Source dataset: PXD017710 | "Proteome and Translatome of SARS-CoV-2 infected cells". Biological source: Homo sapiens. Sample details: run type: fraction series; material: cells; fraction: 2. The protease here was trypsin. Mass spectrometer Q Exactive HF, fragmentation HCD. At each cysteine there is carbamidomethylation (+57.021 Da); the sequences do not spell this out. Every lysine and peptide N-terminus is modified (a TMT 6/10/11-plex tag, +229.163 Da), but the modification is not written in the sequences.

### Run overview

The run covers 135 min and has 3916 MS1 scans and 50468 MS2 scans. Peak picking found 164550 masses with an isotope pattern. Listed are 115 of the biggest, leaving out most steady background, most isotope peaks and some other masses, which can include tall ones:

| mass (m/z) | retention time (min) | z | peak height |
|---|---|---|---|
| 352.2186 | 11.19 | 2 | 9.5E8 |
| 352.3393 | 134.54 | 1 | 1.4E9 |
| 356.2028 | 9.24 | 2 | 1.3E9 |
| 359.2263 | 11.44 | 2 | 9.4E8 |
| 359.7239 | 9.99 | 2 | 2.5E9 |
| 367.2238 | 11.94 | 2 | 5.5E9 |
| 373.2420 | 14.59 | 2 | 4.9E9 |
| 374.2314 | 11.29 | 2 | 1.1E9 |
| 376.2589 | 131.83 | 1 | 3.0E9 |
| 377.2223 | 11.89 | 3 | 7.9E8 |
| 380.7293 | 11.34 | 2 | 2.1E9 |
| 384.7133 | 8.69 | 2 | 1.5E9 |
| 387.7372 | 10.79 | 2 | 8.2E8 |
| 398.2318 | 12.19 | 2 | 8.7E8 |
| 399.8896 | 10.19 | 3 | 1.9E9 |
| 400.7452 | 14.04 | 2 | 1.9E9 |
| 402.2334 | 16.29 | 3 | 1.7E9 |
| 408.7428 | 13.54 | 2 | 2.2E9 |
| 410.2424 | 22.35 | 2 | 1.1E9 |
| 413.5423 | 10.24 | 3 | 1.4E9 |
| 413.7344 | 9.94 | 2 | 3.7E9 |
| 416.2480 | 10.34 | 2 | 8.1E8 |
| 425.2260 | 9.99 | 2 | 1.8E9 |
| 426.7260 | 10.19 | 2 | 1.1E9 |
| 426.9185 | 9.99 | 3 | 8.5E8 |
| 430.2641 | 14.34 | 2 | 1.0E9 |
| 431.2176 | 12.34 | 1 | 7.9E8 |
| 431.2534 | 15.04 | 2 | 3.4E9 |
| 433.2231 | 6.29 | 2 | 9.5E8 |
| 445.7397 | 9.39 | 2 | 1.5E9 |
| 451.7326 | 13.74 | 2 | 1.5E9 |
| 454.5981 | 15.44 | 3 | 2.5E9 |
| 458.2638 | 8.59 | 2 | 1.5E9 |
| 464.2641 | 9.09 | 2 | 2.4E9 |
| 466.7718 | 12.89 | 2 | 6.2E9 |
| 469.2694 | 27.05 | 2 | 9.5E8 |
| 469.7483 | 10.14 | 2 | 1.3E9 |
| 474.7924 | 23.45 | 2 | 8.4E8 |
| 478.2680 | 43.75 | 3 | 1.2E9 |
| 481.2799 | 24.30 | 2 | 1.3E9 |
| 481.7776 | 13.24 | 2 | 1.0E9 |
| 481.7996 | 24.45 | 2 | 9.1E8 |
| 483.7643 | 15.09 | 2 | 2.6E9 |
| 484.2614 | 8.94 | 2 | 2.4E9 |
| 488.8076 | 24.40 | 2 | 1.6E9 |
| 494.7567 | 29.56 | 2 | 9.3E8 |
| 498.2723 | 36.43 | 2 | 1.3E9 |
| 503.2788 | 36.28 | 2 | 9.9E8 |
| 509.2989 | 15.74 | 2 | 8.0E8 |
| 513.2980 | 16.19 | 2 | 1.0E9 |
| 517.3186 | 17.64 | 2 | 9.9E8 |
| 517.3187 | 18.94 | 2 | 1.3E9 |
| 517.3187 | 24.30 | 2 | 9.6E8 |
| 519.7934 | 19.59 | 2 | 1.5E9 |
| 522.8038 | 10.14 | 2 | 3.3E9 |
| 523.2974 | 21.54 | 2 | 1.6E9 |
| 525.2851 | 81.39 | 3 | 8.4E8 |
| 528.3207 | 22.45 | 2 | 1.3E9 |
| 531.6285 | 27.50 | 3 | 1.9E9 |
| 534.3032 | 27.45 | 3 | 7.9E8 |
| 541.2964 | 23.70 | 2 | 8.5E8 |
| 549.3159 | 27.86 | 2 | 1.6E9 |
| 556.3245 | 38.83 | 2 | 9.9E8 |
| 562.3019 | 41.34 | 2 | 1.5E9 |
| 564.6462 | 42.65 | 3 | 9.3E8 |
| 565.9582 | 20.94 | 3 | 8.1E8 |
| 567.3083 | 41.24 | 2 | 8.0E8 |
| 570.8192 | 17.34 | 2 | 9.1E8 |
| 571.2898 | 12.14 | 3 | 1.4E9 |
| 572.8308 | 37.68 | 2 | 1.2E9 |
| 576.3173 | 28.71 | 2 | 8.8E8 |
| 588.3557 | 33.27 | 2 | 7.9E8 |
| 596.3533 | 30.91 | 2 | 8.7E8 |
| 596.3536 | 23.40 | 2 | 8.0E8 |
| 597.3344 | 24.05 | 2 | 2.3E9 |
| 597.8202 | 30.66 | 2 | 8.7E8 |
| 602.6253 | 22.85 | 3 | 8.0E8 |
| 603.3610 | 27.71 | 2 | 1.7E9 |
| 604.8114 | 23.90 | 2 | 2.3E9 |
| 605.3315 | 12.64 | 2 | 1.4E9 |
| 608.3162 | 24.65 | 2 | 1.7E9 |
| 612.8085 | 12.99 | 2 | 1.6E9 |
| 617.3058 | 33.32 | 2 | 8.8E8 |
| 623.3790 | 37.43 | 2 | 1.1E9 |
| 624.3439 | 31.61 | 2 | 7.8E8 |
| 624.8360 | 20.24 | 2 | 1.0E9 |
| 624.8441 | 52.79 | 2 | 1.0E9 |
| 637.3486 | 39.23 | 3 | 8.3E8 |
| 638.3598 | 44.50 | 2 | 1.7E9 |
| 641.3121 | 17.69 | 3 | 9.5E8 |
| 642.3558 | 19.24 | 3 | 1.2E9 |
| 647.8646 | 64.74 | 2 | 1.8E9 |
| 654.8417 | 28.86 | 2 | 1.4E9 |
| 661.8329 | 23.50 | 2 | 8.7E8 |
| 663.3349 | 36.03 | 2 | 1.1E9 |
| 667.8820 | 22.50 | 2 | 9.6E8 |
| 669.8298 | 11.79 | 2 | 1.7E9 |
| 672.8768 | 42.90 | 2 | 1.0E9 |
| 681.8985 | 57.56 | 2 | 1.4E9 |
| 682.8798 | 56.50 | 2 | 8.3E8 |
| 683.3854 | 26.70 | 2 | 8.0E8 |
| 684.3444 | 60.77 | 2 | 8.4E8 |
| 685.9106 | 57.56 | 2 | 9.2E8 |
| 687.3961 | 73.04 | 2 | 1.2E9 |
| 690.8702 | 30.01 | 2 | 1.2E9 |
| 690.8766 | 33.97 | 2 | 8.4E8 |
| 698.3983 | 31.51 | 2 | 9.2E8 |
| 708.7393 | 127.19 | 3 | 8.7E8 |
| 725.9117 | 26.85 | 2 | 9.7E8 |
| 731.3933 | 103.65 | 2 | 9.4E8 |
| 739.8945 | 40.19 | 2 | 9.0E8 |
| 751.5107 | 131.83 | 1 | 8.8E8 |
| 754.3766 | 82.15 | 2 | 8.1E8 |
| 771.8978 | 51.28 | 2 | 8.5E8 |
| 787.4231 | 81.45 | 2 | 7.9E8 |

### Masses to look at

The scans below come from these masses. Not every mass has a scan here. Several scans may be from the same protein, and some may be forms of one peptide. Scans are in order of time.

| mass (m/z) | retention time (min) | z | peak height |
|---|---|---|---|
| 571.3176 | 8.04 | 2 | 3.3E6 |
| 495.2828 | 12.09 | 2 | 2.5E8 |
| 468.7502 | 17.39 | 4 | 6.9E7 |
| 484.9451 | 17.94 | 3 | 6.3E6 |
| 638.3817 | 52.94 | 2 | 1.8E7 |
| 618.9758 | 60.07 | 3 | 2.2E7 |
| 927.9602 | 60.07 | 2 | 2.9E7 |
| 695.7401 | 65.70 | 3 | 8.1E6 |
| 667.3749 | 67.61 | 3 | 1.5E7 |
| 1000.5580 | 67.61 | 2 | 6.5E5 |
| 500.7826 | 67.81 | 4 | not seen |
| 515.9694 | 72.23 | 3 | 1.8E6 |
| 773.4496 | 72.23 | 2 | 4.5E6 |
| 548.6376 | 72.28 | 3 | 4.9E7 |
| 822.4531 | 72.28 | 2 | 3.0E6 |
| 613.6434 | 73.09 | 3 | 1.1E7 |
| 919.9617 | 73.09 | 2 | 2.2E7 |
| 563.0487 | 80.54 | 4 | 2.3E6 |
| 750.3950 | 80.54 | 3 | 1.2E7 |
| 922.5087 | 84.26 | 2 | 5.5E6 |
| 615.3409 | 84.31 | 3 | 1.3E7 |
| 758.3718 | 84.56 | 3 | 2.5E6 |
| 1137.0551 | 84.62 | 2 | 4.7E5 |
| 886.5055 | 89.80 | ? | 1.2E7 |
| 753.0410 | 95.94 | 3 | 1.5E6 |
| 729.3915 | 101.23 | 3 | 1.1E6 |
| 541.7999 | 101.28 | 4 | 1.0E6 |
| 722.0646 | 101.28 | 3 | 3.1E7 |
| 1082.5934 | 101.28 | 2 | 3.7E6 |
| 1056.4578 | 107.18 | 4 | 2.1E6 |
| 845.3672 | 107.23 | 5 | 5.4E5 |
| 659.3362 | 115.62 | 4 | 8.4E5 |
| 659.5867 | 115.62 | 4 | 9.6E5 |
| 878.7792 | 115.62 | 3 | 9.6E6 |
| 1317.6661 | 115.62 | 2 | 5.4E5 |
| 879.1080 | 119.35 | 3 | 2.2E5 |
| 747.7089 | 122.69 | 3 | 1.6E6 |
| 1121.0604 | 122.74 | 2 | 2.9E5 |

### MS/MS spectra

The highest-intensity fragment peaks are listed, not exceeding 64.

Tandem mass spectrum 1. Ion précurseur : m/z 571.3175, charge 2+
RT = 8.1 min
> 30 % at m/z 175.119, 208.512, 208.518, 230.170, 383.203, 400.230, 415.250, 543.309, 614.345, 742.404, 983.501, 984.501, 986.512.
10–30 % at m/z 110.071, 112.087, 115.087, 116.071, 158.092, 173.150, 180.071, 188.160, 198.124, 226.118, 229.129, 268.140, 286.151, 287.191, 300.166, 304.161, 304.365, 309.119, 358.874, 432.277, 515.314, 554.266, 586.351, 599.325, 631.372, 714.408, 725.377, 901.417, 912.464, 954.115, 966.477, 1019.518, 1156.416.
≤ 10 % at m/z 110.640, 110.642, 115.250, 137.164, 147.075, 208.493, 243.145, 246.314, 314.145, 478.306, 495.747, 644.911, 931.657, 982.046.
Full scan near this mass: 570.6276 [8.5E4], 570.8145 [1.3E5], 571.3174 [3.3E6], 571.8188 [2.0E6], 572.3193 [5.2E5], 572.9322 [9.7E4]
Fragment ions:
175.119 y1 +R
400.230 y3 +PQ
599.325 y5 +AQ
300.166 y5^2
287.191 b1 +G
415.250 b2 +Q
543.309 b3 +Q
614.345 b4 +A
742.404 b5 +Q
158.092 y1-NH3
286.151 y2-NH3
383.203 y3-NH3
725.377 b5-NH3
515.314 a3
586.351 a4
714.408 a5
112.087 imm(R-NH3)
230.170 intact tag
Leading candidate: GQQAQPQR [confident, 98%]

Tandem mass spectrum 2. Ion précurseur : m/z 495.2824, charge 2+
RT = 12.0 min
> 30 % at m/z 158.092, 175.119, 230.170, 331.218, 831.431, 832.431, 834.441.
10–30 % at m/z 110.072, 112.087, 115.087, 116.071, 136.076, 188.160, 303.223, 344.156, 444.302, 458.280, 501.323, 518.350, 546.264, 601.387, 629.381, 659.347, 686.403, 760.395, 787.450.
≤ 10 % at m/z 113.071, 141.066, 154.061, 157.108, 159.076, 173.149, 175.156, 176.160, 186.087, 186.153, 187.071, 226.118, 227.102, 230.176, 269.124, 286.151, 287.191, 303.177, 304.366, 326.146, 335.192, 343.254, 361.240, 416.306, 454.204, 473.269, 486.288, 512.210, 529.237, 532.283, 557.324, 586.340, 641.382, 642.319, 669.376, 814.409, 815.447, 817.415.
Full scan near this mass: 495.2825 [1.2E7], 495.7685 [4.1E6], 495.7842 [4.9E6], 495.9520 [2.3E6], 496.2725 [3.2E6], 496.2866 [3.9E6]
Fragment ions:
175.119 y1 +R
546.264 y5
659.347 y6 +L
331.218 b1 +T
444.302 b2 +L
501.323 b3 +G
629.381 b4 +Q
686.403 b5 +G
815.447 b6 +E
157.108 y1-H2O
158.092 y1-NH3
286.151 y2-H2O
344.156 y3-NH3
529.237 y5-NH3
642.319 y6-NH3
669.376 b5-NH3
303.223 a1
416.306 a2
601.387 a4
787.450 a6
112.087 imm(R-NH3)
230.170 intact tag
Leading candidate: TLGQGER [confident, 99%]

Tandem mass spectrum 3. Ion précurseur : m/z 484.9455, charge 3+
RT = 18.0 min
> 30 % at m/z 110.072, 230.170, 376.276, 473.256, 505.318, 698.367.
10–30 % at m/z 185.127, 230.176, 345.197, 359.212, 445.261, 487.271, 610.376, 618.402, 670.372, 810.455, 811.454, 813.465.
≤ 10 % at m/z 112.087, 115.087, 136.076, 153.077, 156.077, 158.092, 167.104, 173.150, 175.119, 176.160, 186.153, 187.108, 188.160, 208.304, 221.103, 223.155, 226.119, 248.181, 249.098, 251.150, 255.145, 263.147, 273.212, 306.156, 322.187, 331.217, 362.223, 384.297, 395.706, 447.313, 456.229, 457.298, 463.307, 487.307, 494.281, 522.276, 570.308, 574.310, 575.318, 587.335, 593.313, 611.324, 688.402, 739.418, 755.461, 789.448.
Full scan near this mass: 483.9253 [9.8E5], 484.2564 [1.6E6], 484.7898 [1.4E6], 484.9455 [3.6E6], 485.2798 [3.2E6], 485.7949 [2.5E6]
Fragment ions:
376.276 y1 +K
505.318 y2 +E
618.402 y3 +L
755.461 y4 +H
345.197 b1 +D
473.256 b2 +Q
570.308 b3 +P
698.367 b4 +Q
487.307 y2-H2O
456.229 b2-NH3
445.261 a2
670.372 a4
223.155 internal-HL-CO
226.119 internal-QP
251.150 internal-HL
110.072 imm(H)
230.170 intact tag
Leading candidate: DQPQHLEK [confident, 99%]

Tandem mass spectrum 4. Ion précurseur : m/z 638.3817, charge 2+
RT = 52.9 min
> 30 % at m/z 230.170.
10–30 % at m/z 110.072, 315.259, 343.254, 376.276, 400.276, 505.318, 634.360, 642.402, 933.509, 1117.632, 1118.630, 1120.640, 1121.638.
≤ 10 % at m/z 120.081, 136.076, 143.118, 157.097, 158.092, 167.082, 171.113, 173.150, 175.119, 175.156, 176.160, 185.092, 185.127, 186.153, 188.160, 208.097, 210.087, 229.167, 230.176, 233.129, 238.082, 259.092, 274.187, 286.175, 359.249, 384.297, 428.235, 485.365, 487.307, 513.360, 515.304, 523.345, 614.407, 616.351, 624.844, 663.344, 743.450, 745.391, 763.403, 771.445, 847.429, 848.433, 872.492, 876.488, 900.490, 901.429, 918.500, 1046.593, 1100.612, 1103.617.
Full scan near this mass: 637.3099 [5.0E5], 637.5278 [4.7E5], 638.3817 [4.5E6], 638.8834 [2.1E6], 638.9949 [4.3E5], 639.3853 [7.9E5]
Fragment ions:
376.276 y1 +K
505.318 y2 +E
634.360 y3 +E
763.403 y4 +E
876.488 y5 +L
933.509 y6 +G
343.254 b1 +I
400.276 b2 +G
513.360 b3 +L
642.402 b4 +E
771.445 b5 +E
900.490 b6 +E
359.249 y1-NH3
487.307 y2-H2O
616.351 y3-H2O
745.391 y4-H2O
315.259 a1
485.365 a3
614.407 a4
743.450 a5
872.492 a6
230.170 intact tag
Leading candidate: IGLEEEK [confident, 99%]

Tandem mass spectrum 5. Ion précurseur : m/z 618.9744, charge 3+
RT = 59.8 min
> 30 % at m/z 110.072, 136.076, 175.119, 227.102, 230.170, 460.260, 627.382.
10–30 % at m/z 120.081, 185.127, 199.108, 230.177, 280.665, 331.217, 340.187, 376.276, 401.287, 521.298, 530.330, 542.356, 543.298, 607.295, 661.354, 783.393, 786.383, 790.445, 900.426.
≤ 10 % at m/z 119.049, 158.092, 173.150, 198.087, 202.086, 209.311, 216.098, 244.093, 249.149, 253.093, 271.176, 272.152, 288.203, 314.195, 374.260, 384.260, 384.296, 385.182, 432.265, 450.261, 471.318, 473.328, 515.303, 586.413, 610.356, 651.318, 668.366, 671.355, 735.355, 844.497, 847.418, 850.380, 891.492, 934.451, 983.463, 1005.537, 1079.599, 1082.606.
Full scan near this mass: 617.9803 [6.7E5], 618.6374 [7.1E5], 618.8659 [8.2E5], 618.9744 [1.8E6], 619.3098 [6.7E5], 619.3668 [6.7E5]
Fragment ions:
175.119 y1 +R
288.203 y2 +L
401.287 y3 +I
530.330 y4 +E
627.382 y5 +P
314.195 y5^2
790.445 y6 +Y
891.492 y7 +T
1005.537 y8 +N
331.217 b1 +T
460.260 b2 +E
607.295 b3 +M[Oxidation]
735.355 b4 +Q
850.380 b5 +D
158.092 y1-NH3
271.176 y2-NH3
384.260 y3-NH3
610.356 y5-NH3
543.298 b3-CH4SO
671.355 b4-CH4SO
786.383 b5-CH4SO
900.426 b6-CH4SO
432.265 a2
198.087 internal-NT-H2O
199.108 internal-PE-CO
216.098 internal-NT
227.102 internal-PE
244.093 internal-QD
340.187 internal-PEI
136.076 imm(Y)
230.170 intact tag
Leading candidate: TEM[Oxidation]QDNTYPEILR [confident, 99%]

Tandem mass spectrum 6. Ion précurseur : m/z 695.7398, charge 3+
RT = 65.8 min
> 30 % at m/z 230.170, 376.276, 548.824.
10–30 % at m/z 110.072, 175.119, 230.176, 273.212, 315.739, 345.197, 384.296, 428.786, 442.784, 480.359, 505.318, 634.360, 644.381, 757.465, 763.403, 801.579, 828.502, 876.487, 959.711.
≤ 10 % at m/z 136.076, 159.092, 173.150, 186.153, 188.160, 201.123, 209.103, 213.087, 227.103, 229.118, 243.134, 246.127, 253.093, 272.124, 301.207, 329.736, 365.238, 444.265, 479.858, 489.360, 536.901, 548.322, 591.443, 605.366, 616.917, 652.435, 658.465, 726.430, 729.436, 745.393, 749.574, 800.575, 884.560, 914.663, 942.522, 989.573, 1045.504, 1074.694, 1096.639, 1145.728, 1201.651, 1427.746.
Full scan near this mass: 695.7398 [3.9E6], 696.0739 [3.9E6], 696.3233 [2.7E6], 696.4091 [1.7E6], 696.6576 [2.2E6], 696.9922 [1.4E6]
Fragment ions:
376.276 y1 +K
505.318 y2 +E
634.360 y3 +E
763.403 y4 +E
876.487 y5 +L
989.573 y6 +I
1201.651 y8 +PD
1427.746 y10 +PE
301.207 b1 +A
658.465 b2 +K
329.736 b2^2
884.560 b4 +PE
442.784 b4^2
1096.639 b6 +PD
548.824 b6^2
605.366 b7^2 +I
726.430 b9^2 +LE
745.393 y4-H2O
273.212 a1
230.170 intact tag
Leading candidate: AKPEPDILEEEK [confident, 99%]

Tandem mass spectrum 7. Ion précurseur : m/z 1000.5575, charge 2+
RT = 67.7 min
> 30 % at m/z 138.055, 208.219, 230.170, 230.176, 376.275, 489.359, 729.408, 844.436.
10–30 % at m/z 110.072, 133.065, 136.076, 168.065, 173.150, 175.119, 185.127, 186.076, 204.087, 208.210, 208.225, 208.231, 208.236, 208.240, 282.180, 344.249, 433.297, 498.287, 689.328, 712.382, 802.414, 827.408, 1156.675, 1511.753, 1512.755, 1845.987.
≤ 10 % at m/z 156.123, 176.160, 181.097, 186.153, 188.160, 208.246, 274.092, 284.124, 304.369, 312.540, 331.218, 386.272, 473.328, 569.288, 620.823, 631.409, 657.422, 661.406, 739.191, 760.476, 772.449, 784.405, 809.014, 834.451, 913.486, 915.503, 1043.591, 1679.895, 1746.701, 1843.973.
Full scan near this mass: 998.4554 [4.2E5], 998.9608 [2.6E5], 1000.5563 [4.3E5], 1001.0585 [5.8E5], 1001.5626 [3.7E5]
Fragment ions:
376.275 y1 +K
489.359 y2 +I
661.406 y4 +GD
760.476 y5 +V
1043.591 y8 +GPE
1156.675 y9 +L
386.272 b1 +R
729.408 b4 +EVD
844.436 b5 +D
620.823 b9^2
1511.753 b12 +VGD
498.287 b2-NH3
712.382 b4-NH3
827.408 b5-NH3
284.124 internal-GPE
230.170 intact tag
1512.755 b12 isotope
Leading candidate: REVDDLGPEVGDIK [confident, 99%]

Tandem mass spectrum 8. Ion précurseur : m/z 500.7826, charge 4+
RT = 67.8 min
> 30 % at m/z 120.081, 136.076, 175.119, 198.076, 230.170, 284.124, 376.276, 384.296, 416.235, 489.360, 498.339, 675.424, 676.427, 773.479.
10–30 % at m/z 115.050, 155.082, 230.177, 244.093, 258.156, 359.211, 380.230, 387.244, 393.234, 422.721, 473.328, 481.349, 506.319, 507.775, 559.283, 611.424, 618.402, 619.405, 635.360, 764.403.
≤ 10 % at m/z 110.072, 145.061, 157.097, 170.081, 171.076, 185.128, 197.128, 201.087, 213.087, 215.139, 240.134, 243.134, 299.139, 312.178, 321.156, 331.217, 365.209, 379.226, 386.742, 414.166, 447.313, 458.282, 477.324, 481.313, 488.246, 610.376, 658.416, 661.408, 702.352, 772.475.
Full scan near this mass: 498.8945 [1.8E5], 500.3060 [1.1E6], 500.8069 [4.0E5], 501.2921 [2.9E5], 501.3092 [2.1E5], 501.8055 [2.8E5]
The same neutral mass as scan 7, in a different charge state and at about the same time. Recurring here: that scan's y1, y2 and y4.
Fragment ions:
376.276 y1 +K
489.360 y2 +I
661.408 y4 +GD
365.209 b4^2
422.721 b5^2 +D
507.775 b7^2 +LG
230.170 intact tag
Leading candidate: REVDDLGPEVGDIK [confident, 99%]

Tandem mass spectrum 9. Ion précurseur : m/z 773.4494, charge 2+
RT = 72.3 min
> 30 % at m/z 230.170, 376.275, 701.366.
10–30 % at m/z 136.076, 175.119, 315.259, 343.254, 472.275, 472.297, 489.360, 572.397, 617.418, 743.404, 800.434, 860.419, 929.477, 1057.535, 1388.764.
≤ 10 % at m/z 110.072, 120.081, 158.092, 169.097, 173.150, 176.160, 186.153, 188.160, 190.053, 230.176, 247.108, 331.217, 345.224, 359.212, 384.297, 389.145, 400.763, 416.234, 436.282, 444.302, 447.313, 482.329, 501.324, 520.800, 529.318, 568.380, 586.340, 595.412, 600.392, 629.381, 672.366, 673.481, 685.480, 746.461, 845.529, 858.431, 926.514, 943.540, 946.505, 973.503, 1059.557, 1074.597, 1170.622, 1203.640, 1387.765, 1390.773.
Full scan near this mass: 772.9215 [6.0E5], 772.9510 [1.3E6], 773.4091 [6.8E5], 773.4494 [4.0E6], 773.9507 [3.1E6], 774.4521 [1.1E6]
Fragment ions:
376.275 y1 +K
489.360 y2 +L
617.418 y3 +Q
746.461 y4 +E
845.529 y5 +V
1074.597 y7 +ND
1203.640 y8 +E
343.254 b1 +L
472.297 b2 +E
586.340 b3 +N
701.366 b4 +D
800.434 b5 +V
929.477 b6 +E
1057.535 b7 +Q
1170.622 b8 +L
600.392 y3-NH3
315.259 a1
444.302 a2
230.170 intact tag
Leading candidate: LENDVEQLK [confident, 99%]

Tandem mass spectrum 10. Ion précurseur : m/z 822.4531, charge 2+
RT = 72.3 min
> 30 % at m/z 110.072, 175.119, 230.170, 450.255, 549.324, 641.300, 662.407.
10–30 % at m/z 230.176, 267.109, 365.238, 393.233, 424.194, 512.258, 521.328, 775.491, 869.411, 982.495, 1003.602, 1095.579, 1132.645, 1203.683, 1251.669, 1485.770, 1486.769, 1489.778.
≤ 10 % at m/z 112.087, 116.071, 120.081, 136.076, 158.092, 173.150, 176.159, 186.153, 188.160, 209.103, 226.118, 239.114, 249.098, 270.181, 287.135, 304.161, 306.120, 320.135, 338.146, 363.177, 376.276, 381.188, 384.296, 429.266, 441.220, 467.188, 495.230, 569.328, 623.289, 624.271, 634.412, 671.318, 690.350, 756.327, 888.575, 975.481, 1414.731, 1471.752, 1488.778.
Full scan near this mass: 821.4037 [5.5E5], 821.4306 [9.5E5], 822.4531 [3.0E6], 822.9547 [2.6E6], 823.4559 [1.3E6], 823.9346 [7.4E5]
Fragment ions:
175.119 y1 +R
304.161 y2 +E
441.220 y3 +H
512.258 y4 +A
641.300 y5 +E
756.327 y6 +D
869.411 y7 +L
982.495 y8 +I
1095.579 y9 +I
1251.669 y11 +GV
393.233 b1 +Y
450.255 b2 +G
549.324 b3 +V
662.407 b4 +I
775.491 b5 +I
888.575 b6 +L
1003.602 b7 +D
1132.645 b8 +E
1203.683 b9 +A
158.092 y1-NH3
287.135 y2-NH3
424.194 y3-NH3
495.230 y4-NH3
623.289 y5-H2O
624.271 y5-NH3
365.238 a1
521.328 a3
634.412 a4
209.103 internal-AH
239.114 internal-HE-CO
249.098 internal-HE-H2O
267.109 internal-HE
270.181 internal-GVI
320.135 internal-EAH-H2O
338.146 internal-EAH
467.188 internal-EAHE
110.072 imm(H)
112.087 imm(R-NH3)
136.076 imm(Y)
230.170 intact tag
Leading candidate: YGVIILDEAHER [confident, 99%]

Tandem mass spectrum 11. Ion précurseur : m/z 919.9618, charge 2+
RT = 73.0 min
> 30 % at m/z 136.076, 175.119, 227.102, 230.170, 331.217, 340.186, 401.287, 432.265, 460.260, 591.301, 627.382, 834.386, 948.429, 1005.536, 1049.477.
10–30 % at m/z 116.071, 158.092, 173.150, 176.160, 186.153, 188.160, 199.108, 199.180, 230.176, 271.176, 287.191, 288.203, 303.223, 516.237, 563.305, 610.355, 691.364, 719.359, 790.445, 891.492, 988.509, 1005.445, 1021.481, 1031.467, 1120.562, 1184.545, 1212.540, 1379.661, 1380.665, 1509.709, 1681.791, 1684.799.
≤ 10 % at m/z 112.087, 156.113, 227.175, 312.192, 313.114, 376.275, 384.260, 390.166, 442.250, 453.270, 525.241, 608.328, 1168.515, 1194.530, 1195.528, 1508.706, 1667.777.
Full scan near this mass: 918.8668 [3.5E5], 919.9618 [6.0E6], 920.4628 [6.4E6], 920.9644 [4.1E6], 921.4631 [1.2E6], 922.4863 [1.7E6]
Relative to scan 5, this peptide measures about 15.99 Da lighter. Recurring here: that scan's b2, y1, y2, y3, y5, y6, y7 and y8. Shifted by that mass: scan 5's b3 to 591.301, b4 to 719.359, b5 to 834.386.
Fragment ions:
175.119 y1 +R
288.203 y2 +L
401.287 y3 +I
627.382 y5 +PE
790.445 y6 +Y
891.492 y7 +T
1005.536 y8 +N
1120.562 y9 +D
1379.661 y11 +MQ
1508.706 y12 +E
331.217 b1 +T
460.260 b2 +E
591.301 b3 +M
719.359 b4 +Q
834.386 b5 +D
948.429 b6 +N
1049.477 b7 +T
1212.540 b8 +Y
158.092 y1-NH3
271.176 y2-NH3
384.260 y3-NH3
610.355 y5-NH3
988.509 y8-NH3
442.250 b2-H2O
1031.467 b7-H2O
1194.530 b8-H2O
303.223 a1
432.265 a2
563.305 a3
691.364 a4
1021.481 a7
1184.545 a8
199.108 internal-PE-CO
199.180 internal-IL-CO
227.102 internal-PE
227.175 internal-IL
340.186 internal-PEI
390.166 internal-YPE
453.270 internal-PEIL
112.087 imm(R-NH3)
136.076 imm(Y)
230.170 intact tag
1195.528 b8-H2O isotope
1380.665 y11 isotope
1509.709 y12 isotope
Leading candidate: TEMQDNTYPEILR [confident, 99%]

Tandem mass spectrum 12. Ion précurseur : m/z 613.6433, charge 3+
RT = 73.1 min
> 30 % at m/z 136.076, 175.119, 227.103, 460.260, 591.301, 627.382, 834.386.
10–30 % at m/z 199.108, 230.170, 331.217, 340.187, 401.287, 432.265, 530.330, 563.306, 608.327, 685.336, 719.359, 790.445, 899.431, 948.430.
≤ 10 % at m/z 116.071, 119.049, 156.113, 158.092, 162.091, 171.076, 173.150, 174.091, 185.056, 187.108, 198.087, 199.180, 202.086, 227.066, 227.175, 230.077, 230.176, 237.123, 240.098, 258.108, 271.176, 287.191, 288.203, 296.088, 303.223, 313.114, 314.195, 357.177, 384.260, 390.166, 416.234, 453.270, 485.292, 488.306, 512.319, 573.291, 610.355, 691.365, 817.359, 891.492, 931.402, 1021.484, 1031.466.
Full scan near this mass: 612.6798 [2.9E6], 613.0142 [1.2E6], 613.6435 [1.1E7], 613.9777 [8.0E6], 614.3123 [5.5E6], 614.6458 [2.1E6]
Same neutral mass as scan 11, in a different charge state and at about the same time. The peaks in common include scan 11's b5, b6, y1, y2, y3, y5, y6 and y7.
Fragment ions:
175.119 y1 +R
288.203 y2 +L
401.287 y3 +I
530.330 y4 +E
627.382 y5 +P
314.195 y5^2
790.445 y6 +Y
891.492 y7 +T
331.217 b1 +T
460.260 b2 +E
591.301 b3 +M
719.359 b4 +Q
834.386 b5 +D
948.430 b6 +N
158.092 y1-NH3
271.176 y2-NH3
384.260 y3-NH3
512.319 y4-H2O
610.355 y5-NH3
573.291 b3-H2O
817.359 b5-NH3
931.402 b6-NH3
1031.466 b7-H2O
303.223 a1
432.265 a2
563.306 a3
691.365 a4
199.108 internal-PE-CO
199.180 internal-IL-CO
227.103 internal-PE
227.175 internal-IL
230.077 internal-DN
340.187 internal-PEI
390.166 internal-YPE
453.270 internal-PEIL
136.076 imm(Y)
230.170 intact tag
Leading candidate: TEMQDNTYPEILR [confident, 99%]

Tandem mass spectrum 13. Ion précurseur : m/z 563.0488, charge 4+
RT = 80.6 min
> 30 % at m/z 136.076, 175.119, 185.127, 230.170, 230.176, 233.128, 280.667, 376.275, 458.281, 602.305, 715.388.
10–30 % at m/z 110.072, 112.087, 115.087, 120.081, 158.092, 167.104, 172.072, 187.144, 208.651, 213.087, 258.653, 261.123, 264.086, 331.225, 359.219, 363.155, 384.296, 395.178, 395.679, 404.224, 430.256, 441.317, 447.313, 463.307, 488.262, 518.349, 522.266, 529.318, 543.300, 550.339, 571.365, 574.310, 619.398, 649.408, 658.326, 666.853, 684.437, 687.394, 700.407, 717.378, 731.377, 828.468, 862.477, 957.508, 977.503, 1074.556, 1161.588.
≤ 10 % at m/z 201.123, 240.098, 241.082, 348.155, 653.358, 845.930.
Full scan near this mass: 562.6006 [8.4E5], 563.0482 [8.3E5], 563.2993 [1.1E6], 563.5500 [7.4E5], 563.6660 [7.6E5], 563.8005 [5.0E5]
Fragment ions:
175.119 y1 +R
280.667 y4^2 +TQR
529.318 b3 +PTT
666.853 b9^2
731.377 b10^2 +E
158.092 y1-NH3
543.300 y4-NH3
658.326 y5-NH3
112.087 imm(R-NH3)
120.081 imm(F)
230.170 intact tag
Leading candidate: PTTIEREFEELDTQRR [fairly confident, 90%]

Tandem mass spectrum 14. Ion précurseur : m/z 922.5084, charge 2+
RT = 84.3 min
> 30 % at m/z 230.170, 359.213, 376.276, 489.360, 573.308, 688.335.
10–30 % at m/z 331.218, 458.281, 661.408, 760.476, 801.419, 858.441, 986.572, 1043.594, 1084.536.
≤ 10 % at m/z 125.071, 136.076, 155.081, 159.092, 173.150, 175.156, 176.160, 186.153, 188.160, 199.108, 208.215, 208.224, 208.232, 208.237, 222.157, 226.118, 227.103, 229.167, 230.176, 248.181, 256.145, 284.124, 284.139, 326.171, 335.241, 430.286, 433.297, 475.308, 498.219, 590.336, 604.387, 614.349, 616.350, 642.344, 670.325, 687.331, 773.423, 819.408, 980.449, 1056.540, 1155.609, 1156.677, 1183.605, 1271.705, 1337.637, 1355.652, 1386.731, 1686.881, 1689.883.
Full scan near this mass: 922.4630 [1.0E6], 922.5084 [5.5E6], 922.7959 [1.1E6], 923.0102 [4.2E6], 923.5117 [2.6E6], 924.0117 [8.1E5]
Against scan 7, the neutral mass is about 156.10 Da lighter. Recurring here: that scan's y1, y2, y4, y5, y8 and y9. Shifted by that mass: that scan's b4 to 573.308 (b3 here), b5 to 688.335 (b4 here), b12 to 1355.652 (b11 here).
Fragment ions:
376.276 y1 +K
489.360 y2 +I
604.387 y3 +D
661.408 y4 +G
760.476 y5 +V
986.572 y7 +PE
1043.594 y8 +G
1156.677 y9 +L
1271.705 y10 +D
1386.731 y11 +D
359.213 b1 +E
458.281 b2 +V
573.308 b3 +D
688.335 b4 +D
801.419 b5 +L
858.441 b6 +G
1084.536 b8 +PE
1183.605 b9 +V
1355.652 b11 +GD
670.325 b4-H2O
1337.637 b11-H2O
331.218 a1
430.286 a2
773.423 a5
1056.540 a8
1155.609 a9
155.081 internal-GP
199.108 internal-PE-CO
227.103 internal-PE
284.124 internal-GPE
326.171 internal-PEV
498.219 internal-PEVGD
230.170 intact tag
Leading candidate: EVDDLGPEVGDIK [confident, 99%]

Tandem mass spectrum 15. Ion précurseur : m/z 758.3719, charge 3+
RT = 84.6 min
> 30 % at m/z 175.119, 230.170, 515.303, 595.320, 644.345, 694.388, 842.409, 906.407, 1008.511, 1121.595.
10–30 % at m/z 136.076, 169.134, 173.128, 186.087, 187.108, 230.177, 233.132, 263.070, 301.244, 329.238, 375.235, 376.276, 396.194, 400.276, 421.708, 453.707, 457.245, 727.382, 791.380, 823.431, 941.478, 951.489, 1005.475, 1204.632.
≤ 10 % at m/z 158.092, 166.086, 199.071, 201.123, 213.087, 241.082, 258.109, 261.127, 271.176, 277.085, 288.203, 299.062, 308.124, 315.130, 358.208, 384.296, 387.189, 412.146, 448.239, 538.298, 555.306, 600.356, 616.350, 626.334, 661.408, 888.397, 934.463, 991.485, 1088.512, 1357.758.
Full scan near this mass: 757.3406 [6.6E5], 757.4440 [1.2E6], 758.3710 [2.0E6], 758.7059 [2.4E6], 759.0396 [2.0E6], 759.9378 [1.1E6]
Fragment ions:
175.119 y1 +R
288.203 y2 +I
375.235 y3 +S
538.298 y4 +Y
595.320 y5 +G
694.388 y6 +V
823.431 y7 +E
951.489 y8 +Q
1008.511 y9 +G
1121.595 y10 +L
329.238 b1 +V
400.276 b2 +A
515.303 b3 +D
644.345 b4 +E
791.380 b5 +M[Oxidation]
906.407 b6 +D
1005.475 b7 +V
158.092 y1-NH3
271.176 y2-NH3
358.208 y3-NH3
934.463 y8-NH3
991.485 y9-NH3
1204.632 y11-CH4SO
626.334 b4-H2O
727.382 b5-CH4SO
842.409 b6-CH4SO
888.397 b6-H2O
941.478 b7-CH4SO
1088.512 b8-CH4SO
301.244 a1
616.350 a4
173.128 internal-SI-CO
186.087 internal-GQ
201.123 internal-SI
233.132 internal-M[Oxidation]L-CO
258.109 internal-QE
261.127 internal-M[Oxidation]L
263.070 internal-M[Oxidation]D
277.085 internal-EM[Oxidation]
308.124 internal-GYS
315.130 internal-GQE
136.076 imm(Y)
230.170 intact tag
Leading candidate: VADEM[Oxidation]DVM[Oxidation]LGQEVGYSIR [confident, 99%]

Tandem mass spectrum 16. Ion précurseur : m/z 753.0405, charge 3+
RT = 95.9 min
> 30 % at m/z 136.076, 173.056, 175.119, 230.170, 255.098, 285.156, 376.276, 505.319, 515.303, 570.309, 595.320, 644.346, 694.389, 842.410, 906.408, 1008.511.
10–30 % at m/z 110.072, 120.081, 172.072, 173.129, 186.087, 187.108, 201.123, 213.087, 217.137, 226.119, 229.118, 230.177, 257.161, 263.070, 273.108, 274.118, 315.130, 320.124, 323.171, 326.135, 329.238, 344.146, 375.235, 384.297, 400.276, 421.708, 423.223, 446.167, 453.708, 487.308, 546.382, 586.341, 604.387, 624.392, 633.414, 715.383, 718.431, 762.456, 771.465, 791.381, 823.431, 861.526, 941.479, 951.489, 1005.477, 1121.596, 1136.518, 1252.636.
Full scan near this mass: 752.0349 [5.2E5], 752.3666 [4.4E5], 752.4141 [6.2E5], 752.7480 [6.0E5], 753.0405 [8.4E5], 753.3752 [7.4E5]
Compared with scan 15, this peptide measures about 15.99 Da lighter. Shared peaks include scan 15's y1, y3, y5, y6, y7, y8, y9 and y10.
Fragment ions:
175.119 y1 +R
375.235 y3 +SI
595.320 y5 +GY
694.389 y6 +V
823.431 y7 +E
951.489 y8 +Q
1008.511 y9 +G
1121.596 y10 +L
1252.636 y11 +M
329.238 b1 +V
400.276 b2 +A
515.303 b3 +D
644.346 b4 +E
791.381 b5 +M[Oxidation]
906.408 b6 +D
1005.477 b7 +V
1136.518 b8 +M
842.410 b6-CH4SO
941.479 b7-CH4SO
487.308 a3
315.130 internal-GQE
136.076 imm(Y)
230.170 intact tag
Leading candidate: VADEM[Oxidation]DVMLGQEVGYSIR [confident, 99%]

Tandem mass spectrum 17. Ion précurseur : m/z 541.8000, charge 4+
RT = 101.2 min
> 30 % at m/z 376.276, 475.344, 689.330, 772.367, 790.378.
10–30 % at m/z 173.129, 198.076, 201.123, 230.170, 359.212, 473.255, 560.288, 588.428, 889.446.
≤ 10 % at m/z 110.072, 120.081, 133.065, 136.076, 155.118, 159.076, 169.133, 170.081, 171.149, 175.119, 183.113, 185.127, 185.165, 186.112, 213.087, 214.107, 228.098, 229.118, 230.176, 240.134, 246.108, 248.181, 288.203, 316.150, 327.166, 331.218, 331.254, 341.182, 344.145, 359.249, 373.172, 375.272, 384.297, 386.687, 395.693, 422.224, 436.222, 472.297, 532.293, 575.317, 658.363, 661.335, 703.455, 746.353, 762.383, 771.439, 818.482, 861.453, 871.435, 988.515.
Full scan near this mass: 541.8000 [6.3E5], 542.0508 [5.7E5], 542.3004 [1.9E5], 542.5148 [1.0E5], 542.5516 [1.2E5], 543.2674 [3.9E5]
Fragment ions:
376.276 y1 +K
475.344 y2 +V
588.428 y3 +L
703.455 y4 +D
818.482 y5 +D
359.212 b1 +E
473.255 b2 +N
560.288 b3 +S
689.330 b4 +E
790.378 b5 +T
889.446 b6 +V
988.515 b7 +V
359.249 y1-NH3
772.367 b5-H2O
871.435 b6-H2O
331.218 a1
532.293 a3
661.335 a4
762.383 a5
861.453 a6
159.076 internal-TG
173.129 internal-TV-CO
183.113 internal-TV-H2O
201.123 internal-TV
228.098 internal-TGS-H2O
229.118 internal-LD
246.108 internal-TGS
316.150 internal-SLD
344.145 internal-LDD
373.172 internal-GSLD
230.170 intact tag
Leading candidate: ENSETVVTGSLDDLVK [confident, 99%]

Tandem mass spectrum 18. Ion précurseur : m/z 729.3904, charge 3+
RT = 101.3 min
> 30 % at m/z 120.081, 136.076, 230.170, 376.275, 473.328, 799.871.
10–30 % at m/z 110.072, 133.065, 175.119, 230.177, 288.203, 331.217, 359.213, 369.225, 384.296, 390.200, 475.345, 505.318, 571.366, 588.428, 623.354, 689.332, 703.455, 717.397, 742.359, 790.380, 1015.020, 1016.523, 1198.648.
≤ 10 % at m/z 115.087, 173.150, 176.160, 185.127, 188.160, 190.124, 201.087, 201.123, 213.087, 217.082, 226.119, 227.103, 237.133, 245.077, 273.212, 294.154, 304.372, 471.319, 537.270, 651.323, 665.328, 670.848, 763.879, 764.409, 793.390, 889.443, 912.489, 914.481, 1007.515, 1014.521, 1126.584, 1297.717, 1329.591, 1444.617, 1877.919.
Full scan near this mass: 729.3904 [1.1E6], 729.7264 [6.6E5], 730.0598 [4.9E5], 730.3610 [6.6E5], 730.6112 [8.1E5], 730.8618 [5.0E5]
Compared with scan 17, the neutral mass is about 21.98 Da heavier. Shared peaks include that scan's b1, b4, b5, b6, y1, y2, y3 and y4.
Fragment ions:
376.275 y1 +K
475.345 y2 +V
588.428 y3 +L
703.455 y4 +D
1198.648 y9
1297.717 y10 +V
914.481 y15^2
359.213 b1 +E
689.332 b4 +NSE
790.380 b5 +T
889.443 b6 +V
331.217 a1
230.170 intact tag
Leading candidate: ENSETVVTGSLDDLVK and a sodium ion in place of a proton (+21.982 Da), position not fixed by the fragments [fairly confident, 90%]

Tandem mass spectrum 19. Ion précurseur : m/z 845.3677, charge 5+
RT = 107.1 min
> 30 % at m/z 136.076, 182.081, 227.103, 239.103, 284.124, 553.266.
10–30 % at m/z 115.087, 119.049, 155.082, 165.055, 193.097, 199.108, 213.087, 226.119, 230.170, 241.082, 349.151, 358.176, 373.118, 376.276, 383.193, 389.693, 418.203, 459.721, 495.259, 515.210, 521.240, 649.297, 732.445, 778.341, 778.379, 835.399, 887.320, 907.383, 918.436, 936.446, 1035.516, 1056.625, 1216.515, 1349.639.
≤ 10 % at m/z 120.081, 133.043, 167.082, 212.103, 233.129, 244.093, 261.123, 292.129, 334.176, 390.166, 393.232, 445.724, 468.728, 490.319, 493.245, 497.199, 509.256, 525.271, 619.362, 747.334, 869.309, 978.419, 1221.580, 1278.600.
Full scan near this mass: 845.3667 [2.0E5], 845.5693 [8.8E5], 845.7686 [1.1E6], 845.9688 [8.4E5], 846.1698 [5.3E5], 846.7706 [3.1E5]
Fragment ions:
182.081 y1 +Y
239.103 y2 +G
1216.515 y10
393.232 b1 +Y
553.266 b2 +C
778.379 b4 +PQ
835.399 b5 +G
936.446 b6 +T
1035.516 b7 +V
1221.580 b9 +AD
1278.600 b10 +G
1349.639 b11 +A
292.129 y3-H2O
918.436 b6-H2O
525.271 a2
226.119 internal-GAP
244.093 internal-ADG
284.124 internal-PGE
358.176 internal-YPP
373.118 internal-DCP
383.193 internal-PGEV
390.166 internal-PEY
515.210 internal-PSGTGD
521.240 internal-YPPY
649.297 internal-PPYYQ
747.334 internal-PEYPPY
778.341 internal-PPYYQE
133.043 imm(C(cam))
136.076 imm(Y)
230.170 intact tag
Leading candidate: YCPQGTVADGAPSGTGDCPDPGEVPEYPPYYQEEAGY [fairly confident, 90%]

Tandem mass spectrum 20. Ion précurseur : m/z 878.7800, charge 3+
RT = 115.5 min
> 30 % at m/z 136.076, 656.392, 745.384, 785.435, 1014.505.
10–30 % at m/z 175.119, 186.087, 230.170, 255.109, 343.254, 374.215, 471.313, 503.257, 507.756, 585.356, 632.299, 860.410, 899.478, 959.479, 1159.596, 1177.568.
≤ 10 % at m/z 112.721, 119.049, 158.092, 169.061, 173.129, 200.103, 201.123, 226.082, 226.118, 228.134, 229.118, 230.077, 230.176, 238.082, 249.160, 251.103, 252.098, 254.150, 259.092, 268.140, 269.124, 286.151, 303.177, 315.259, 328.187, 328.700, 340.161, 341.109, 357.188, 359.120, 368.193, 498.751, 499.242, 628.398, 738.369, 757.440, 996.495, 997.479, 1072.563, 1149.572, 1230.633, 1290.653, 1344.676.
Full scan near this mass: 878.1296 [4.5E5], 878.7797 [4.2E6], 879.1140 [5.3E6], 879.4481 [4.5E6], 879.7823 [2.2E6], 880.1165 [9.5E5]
Fragment ions:
175.119 y1 +R
303.177 y2 +Q
374.215 y3 +A
503.257 y4 +E
632.299 y5 +E
745.384 y6 +I
860.410 y7 +D
959.479 y8 +V
1072.563 y9 +L
1159.596 y10 +S
1230.633 y11 +A
1344.676 y12 +N
343.254 b1 +L
471.313 b2 +Q
585.356 b3 +N
656.392 b4 +A
785.435 b5 +E
899.478 b6 +N
1014.505 b7 +D
1177.568 b8 +Y
1290.653 b9 +I
158.092 y1-NH3
286.151 y2-NH3
357.188 y3-NH3
996.495 b7-H2O
997.479 b7-NH3
315.259 a1
628.398 a4
757.440 a5
1149.572 a8
173.129 internal-SL-CO
186.087 internal-NA
200.103 internal-AQ
201.123 internal-SL
228.134 internal-IN
229.118 internal-DI
230.077 internal-ND
259.092 internal-EE
328.187 internal-LVD
341.109 internal-END-H2O
359.120 internal-END
136.076 imm(Y)
230.170 intact tag
Leading candidate: LQNAENDYINASLVDIEEAQR [confident, 99%]

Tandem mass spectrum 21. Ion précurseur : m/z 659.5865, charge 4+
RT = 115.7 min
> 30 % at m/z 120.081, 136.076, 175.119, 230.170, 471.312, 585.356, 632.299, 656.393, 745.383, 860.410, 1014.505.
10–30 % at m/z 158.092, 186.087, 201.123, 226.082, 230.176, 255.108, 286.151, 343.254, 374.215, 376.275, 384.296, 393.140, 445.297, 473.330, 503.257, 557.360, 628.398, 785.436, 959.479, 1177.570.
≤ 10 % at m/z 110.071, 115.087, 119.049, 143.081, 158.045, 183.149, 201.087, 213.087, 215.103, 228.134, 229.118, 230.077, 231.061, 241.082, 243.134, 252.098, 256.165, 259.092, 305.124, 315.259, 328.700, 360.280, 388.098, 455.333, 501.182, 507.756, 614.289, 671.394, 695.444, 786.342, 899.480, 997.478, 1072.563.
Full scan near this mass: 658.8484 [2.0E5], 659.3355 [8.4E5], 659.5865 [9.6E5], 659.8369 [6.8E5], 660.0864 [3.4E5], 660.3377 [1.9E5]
Fragment ions:
175.119 y1 +R
374.215 y3 +AQ
503.257 y4 +E
632.299 y5 +E
745.383 y6 +I
860.410 y7 +D
959.479 y8 +V
1072.563 y9 +L
343.254 b1 +L
471.312 b2 +Q
585.356 b3 +N
656.393 b4 +A
785.436 b5 +E
899.480 b6 +N
1014.505 b7 +D
1177.570 b8 +Y
158.092 y1-NH3
286.151 y2-NH3
614.289 y5-H2O
997.478 b7-NH3
315.259 a1
557.360 a3
628.398 a4
186.087 internal-NA
201.087 internal-AE
201.123 internal-SL
215.103 internal-VD
228.134 internal-IN
229.118 internal-DI
230.077 internal-ND
241.082 internal-EE-H2O
243.134 internal-IE
259.092 internal-EE
393.140 internal-NDY
136.076 imm(Y)
230.170 intact tag
Leading candidate: LQNAENDYINASLVDIEEAQR selected as M+1 [confident, 98%]

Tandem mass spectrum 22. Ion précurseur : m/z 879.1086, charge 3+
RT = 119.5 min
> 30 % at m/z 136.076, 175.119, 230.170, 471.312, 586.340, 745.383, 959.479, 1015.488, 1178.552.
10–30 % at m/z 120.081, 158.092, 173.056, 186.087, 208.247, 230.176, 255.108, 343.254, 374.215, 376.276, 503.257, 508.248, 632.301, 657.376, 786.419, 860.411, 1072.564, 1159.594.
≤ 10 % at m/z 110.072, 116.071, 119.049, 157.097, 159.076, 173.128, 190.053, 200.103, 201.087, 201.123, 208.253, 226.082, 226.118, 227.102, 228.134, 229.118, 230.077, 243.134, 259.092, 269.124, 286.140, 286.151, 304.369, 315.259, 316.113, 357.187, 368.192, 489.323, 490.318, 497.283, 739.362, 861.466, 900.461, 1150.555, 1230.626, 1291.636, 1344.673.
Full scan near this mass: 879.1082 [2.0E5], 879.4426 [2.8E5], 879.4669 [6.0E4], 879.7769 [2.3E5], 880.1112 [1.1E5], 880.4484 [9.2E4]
Compared with scan 20, this peptide measures about 0.99 Da heavier. Shared peaks include scan 20's y5, y6, y7, y8, y9, y10, y11 and y12. Shifted by that mass: that scan's b3 to 586.340, b4 to 657.376, b5 to 786.419, b6 to 900.461, b7 to 1015.488.
Fragment ions:
175.119 y1 +R
374.215 y3 +AQ
503.257 y4 +E
632.301 y5 +E
745.383 y6 +I
860.411 y7 +D
959.479 y8 +V
1072.564 y9 +L
1159.594 y10 +S
1230.626 y11 +A
1344.673 y12 +N
343.254 b1 +L
471.312 b2 +Q
586.340 b3 +N[Deamidated]
657.376 b4 +A
786.419 b5 +E
900.461 b6 +N
1015.488 b7 +D
1178.552 b8 +Y
1291.636 b9 +I
158.092 y1-NH3
286.151 y2-NH3
357.187 y3-NH3
315.259 a1
1150.555 a8
159.076 internal-AS
173.128 internal-SL-CO
186.087 internal-NA
200.103 internal-AQ
201.087 internal-AE
201.123 internal-SL
228.134 internal-IN
229.118 internal-DI
230.077 internal-ND
243.134 internal-IE
259.092 internal-EE
316.113 internal-N[Deamidated]AE
136.076 imm(Y)
230.170 intact tag
Leading candidate: LQN[Deamidated]AENDYINASLVDIEEAQR [confident, 98%]

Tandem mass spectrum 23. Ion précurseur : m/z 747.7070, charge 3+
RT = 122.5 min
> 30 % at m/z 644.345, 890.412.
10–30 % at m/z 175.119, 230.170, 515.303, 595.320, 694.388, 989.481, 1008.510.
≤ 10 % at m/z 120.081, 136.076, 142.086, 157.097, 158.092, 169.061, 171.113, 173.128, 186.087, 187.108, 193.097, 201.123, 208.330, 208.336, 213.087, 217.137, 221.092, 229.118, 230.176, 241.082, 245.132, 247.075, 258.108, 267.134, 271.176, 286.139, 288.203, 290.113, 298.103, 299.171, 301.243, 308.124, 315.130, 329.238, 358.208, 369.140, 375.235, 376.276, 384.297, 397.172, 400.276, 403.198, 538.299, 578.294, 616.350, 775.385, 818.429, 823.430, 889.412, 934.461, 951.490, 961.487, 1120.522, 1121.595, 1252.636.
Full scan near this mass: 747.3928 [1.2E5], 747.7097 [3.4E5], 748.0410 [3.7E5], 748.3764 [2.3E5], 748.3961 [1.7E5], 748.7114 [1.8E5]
Compared with scan 16, this peptide measures about 16.00 Da lighter. Shared peaks include that scan's y3, y5, y6, y7, y8, y9, y10 and y11. Shifted by that mass: that scan's b5 to 775.385, b6 to 890.412, b7 to 989.481, b8 to 1120.522.
Fragment ions:
175.119 y1 +R
288.203 y2 +I
375.235 y3 +S
538.299 y4 +Y
595.320 y5 +G
694.388 y6 +V
823.430 y7 +E
951.490 y8 +Q
1008.510 y9 +G
1121.595 y10 +L
1252.636 y11 +M
329.238 b1 +V
400.276 b2 +A
515.303 b3 +D
644.345 b4 +E
775.385 b5 +M
890.412 b6 +D
989.481 b7 +V
1120.522 b8 +M
158.092 y1-NH3
271.176 y2-NH3
358.208 y3-NH3
578.294 y5-NH3
934.461 y8-NH3
301.243 a1
616.350 a4
961.487 a7
157.097 internal-VG
171.113 internal-LG
173.128 internal-SI-CO
186.087 internal-GQ
193.097 internal-GY-CO
201.123 internal-SI
217.137 internal-ML-CO
221.092 internal-GY
229.118 internal-EV
245.132 internal-ML
247.075 internal-MD
258.108 internal-QE
286.139 internal-EVG
290.113 internal-GYS-H2O
299.171 internal-LGQ
308.124 internal-GYS
315.130 internal-GQE
136.076 imm(Y)
230.170 intact tag
Leading candidate: VADEMDVMLGQEVGYSIR [confident, 99%]

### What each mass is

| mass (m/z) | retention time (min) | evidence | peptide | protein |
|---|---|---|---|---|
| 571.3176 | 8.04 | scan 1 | GQQAQPQR | PLEKHA7 |
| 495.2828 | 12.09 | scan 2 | TLGQGER | PLEKHA7 |
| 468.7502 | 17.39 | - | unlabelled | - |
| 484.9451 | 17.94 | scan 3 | DQPQHLEK | PLEKHA7 |
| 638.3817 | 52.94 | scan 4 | IGLEEEK | PTPN2 |
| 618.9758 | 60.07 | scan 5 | TEM[Oxidation]QDNTYPEILR | DHX15 |
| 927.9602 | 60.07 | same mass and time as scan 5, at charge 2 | TEM[Oxidation]QDNTYPEILR | DHX15 |
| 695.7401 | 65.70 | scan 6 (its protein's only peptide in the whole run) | AKPEPDILEEEK | TMEM192 (rests on one peptide) |
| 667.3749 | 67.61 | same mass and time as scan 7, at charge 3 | REVDDLGPEVGDIK | DHX15 |
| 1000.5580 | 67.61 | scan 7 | REVDDLGPEVGDIK | DHX15 |
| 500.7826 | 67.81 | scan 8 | REVDDLGPEVGDIK | DHX15 |
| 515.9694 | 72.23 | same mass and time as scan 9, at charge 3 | LENDVEQLK | PLEKHA7 |
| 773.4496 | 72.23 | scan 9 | LENDVEQLK | PLEKHA7 |
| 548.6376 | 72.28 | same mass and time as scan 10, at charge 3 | YGVIILDEAHER | DHX15 |
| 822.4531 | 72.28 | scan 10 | YGVIILDEAHER | DHX15 |
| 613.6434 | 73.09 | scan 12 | TEMQDNTYPEILR | DHX15 |
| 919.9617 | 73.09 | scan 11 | TEMQDNTYPEILR | DHX15 |
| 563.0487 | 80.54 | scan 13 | PTTIEREFEELDTQRR | PTPN2 |
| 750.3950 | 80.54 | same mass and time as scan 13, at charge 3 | PTTIEREFEELDTQRR | PTPN2 |
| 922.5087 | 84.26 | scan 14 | EVDDLGPEVGDIK | DHX15 |
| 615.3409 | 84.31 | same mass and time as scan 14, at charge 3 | EVDDLGPEVGDIK | DHX15 |
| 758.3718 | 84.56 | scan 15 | VADEM[Oxidation]DVM[Oxidation]LGQEVGYSIR | DHX15 |
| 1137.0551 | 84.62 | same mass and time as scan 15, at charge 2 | VADEM[Oxidation]DVM[Oxidation]LGQEVGYSIR | DHX15 |
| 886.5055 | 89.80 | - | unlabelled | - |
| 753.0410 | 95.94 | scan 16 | VADEM[Oxidation]DVMLGQEVGYSIR | DHX15 |
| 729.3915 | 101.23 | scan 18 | ENSETVVTGSLDDLVK, carrying a sodium ion in place of a proton (+21.982 Da) at an undetermined site | SKIC8 |
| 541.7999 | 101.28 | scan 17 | ENSETVVTGSLDDLVK | SKIC8 |
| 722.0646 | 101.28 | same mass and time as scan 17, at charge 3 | ENSETVVTGSLDDLVK | SKIC8 |
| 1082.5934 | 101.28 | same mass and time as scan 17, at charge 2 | ENSETVVTGSLDDLVK | SKIC8 |
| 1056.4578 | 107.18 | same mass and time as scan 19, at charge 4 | YCPQGTVADGAPSGTGDCPDPGEVPEYPPYYQEEAGY | CNN2 |
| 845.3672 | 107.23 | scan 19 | YCPQGTVADGAPSGTGDCPDPGEVPEYPPYYQEEAGY | CNN2 |
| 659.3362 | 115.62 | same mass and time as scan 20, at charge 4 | LQNAENDYINASLVDIEEAQR | PTPN2 |
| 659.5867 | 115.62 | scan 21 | LQNAENDYINASLVDIEEAQR selected as M+1 | PTPN2 |
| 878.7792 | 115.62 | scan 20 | LQNAENDYINASLVDIEEAQR | PTPN2 |
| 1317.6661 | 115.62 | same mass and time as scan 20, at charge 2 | LQNAENDYINASLVDIEEAQR | PTPN2 |
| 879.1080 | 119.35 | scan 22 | LQN[Deamidated]AENDYINASLVDIEEAQR | PTPN2 |
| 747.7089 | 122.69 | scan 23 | VADEMDVMLGQEVGYSIR | DHX15 |
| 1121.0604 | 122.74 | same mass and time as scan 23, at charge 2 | VADEMDVMLGQEVGYSIR | DHX15 |

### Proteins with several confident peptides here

- Scans 1, 2, 3 and 9: 4 peptides of Pleckstrin homology domain-containing family A member 7 (PLEKHA7, Q6IQ23). These scans cover residues 383-390, 738-745, 781-789 and 1094-1100 of its 1121 residues.
- Scans 4, 13, 20, 21 and 22: 3 peptides of Tyrosine-protein phosphatase non-receptor type 2 (PTPN2, P17706). These scans cover residues 2-17, 61-81 and 318-324 of its 415 residues.
- Scans 5, 7, 8, 10, 11, 12, 14, 15, 16 and 23: 5 peptides of ATP-dependent RNA helicase DHX15 (DHX15, O43143). These scans cover residues 205-222, 254-265, 371-384 and 492-504 of its 795 residues.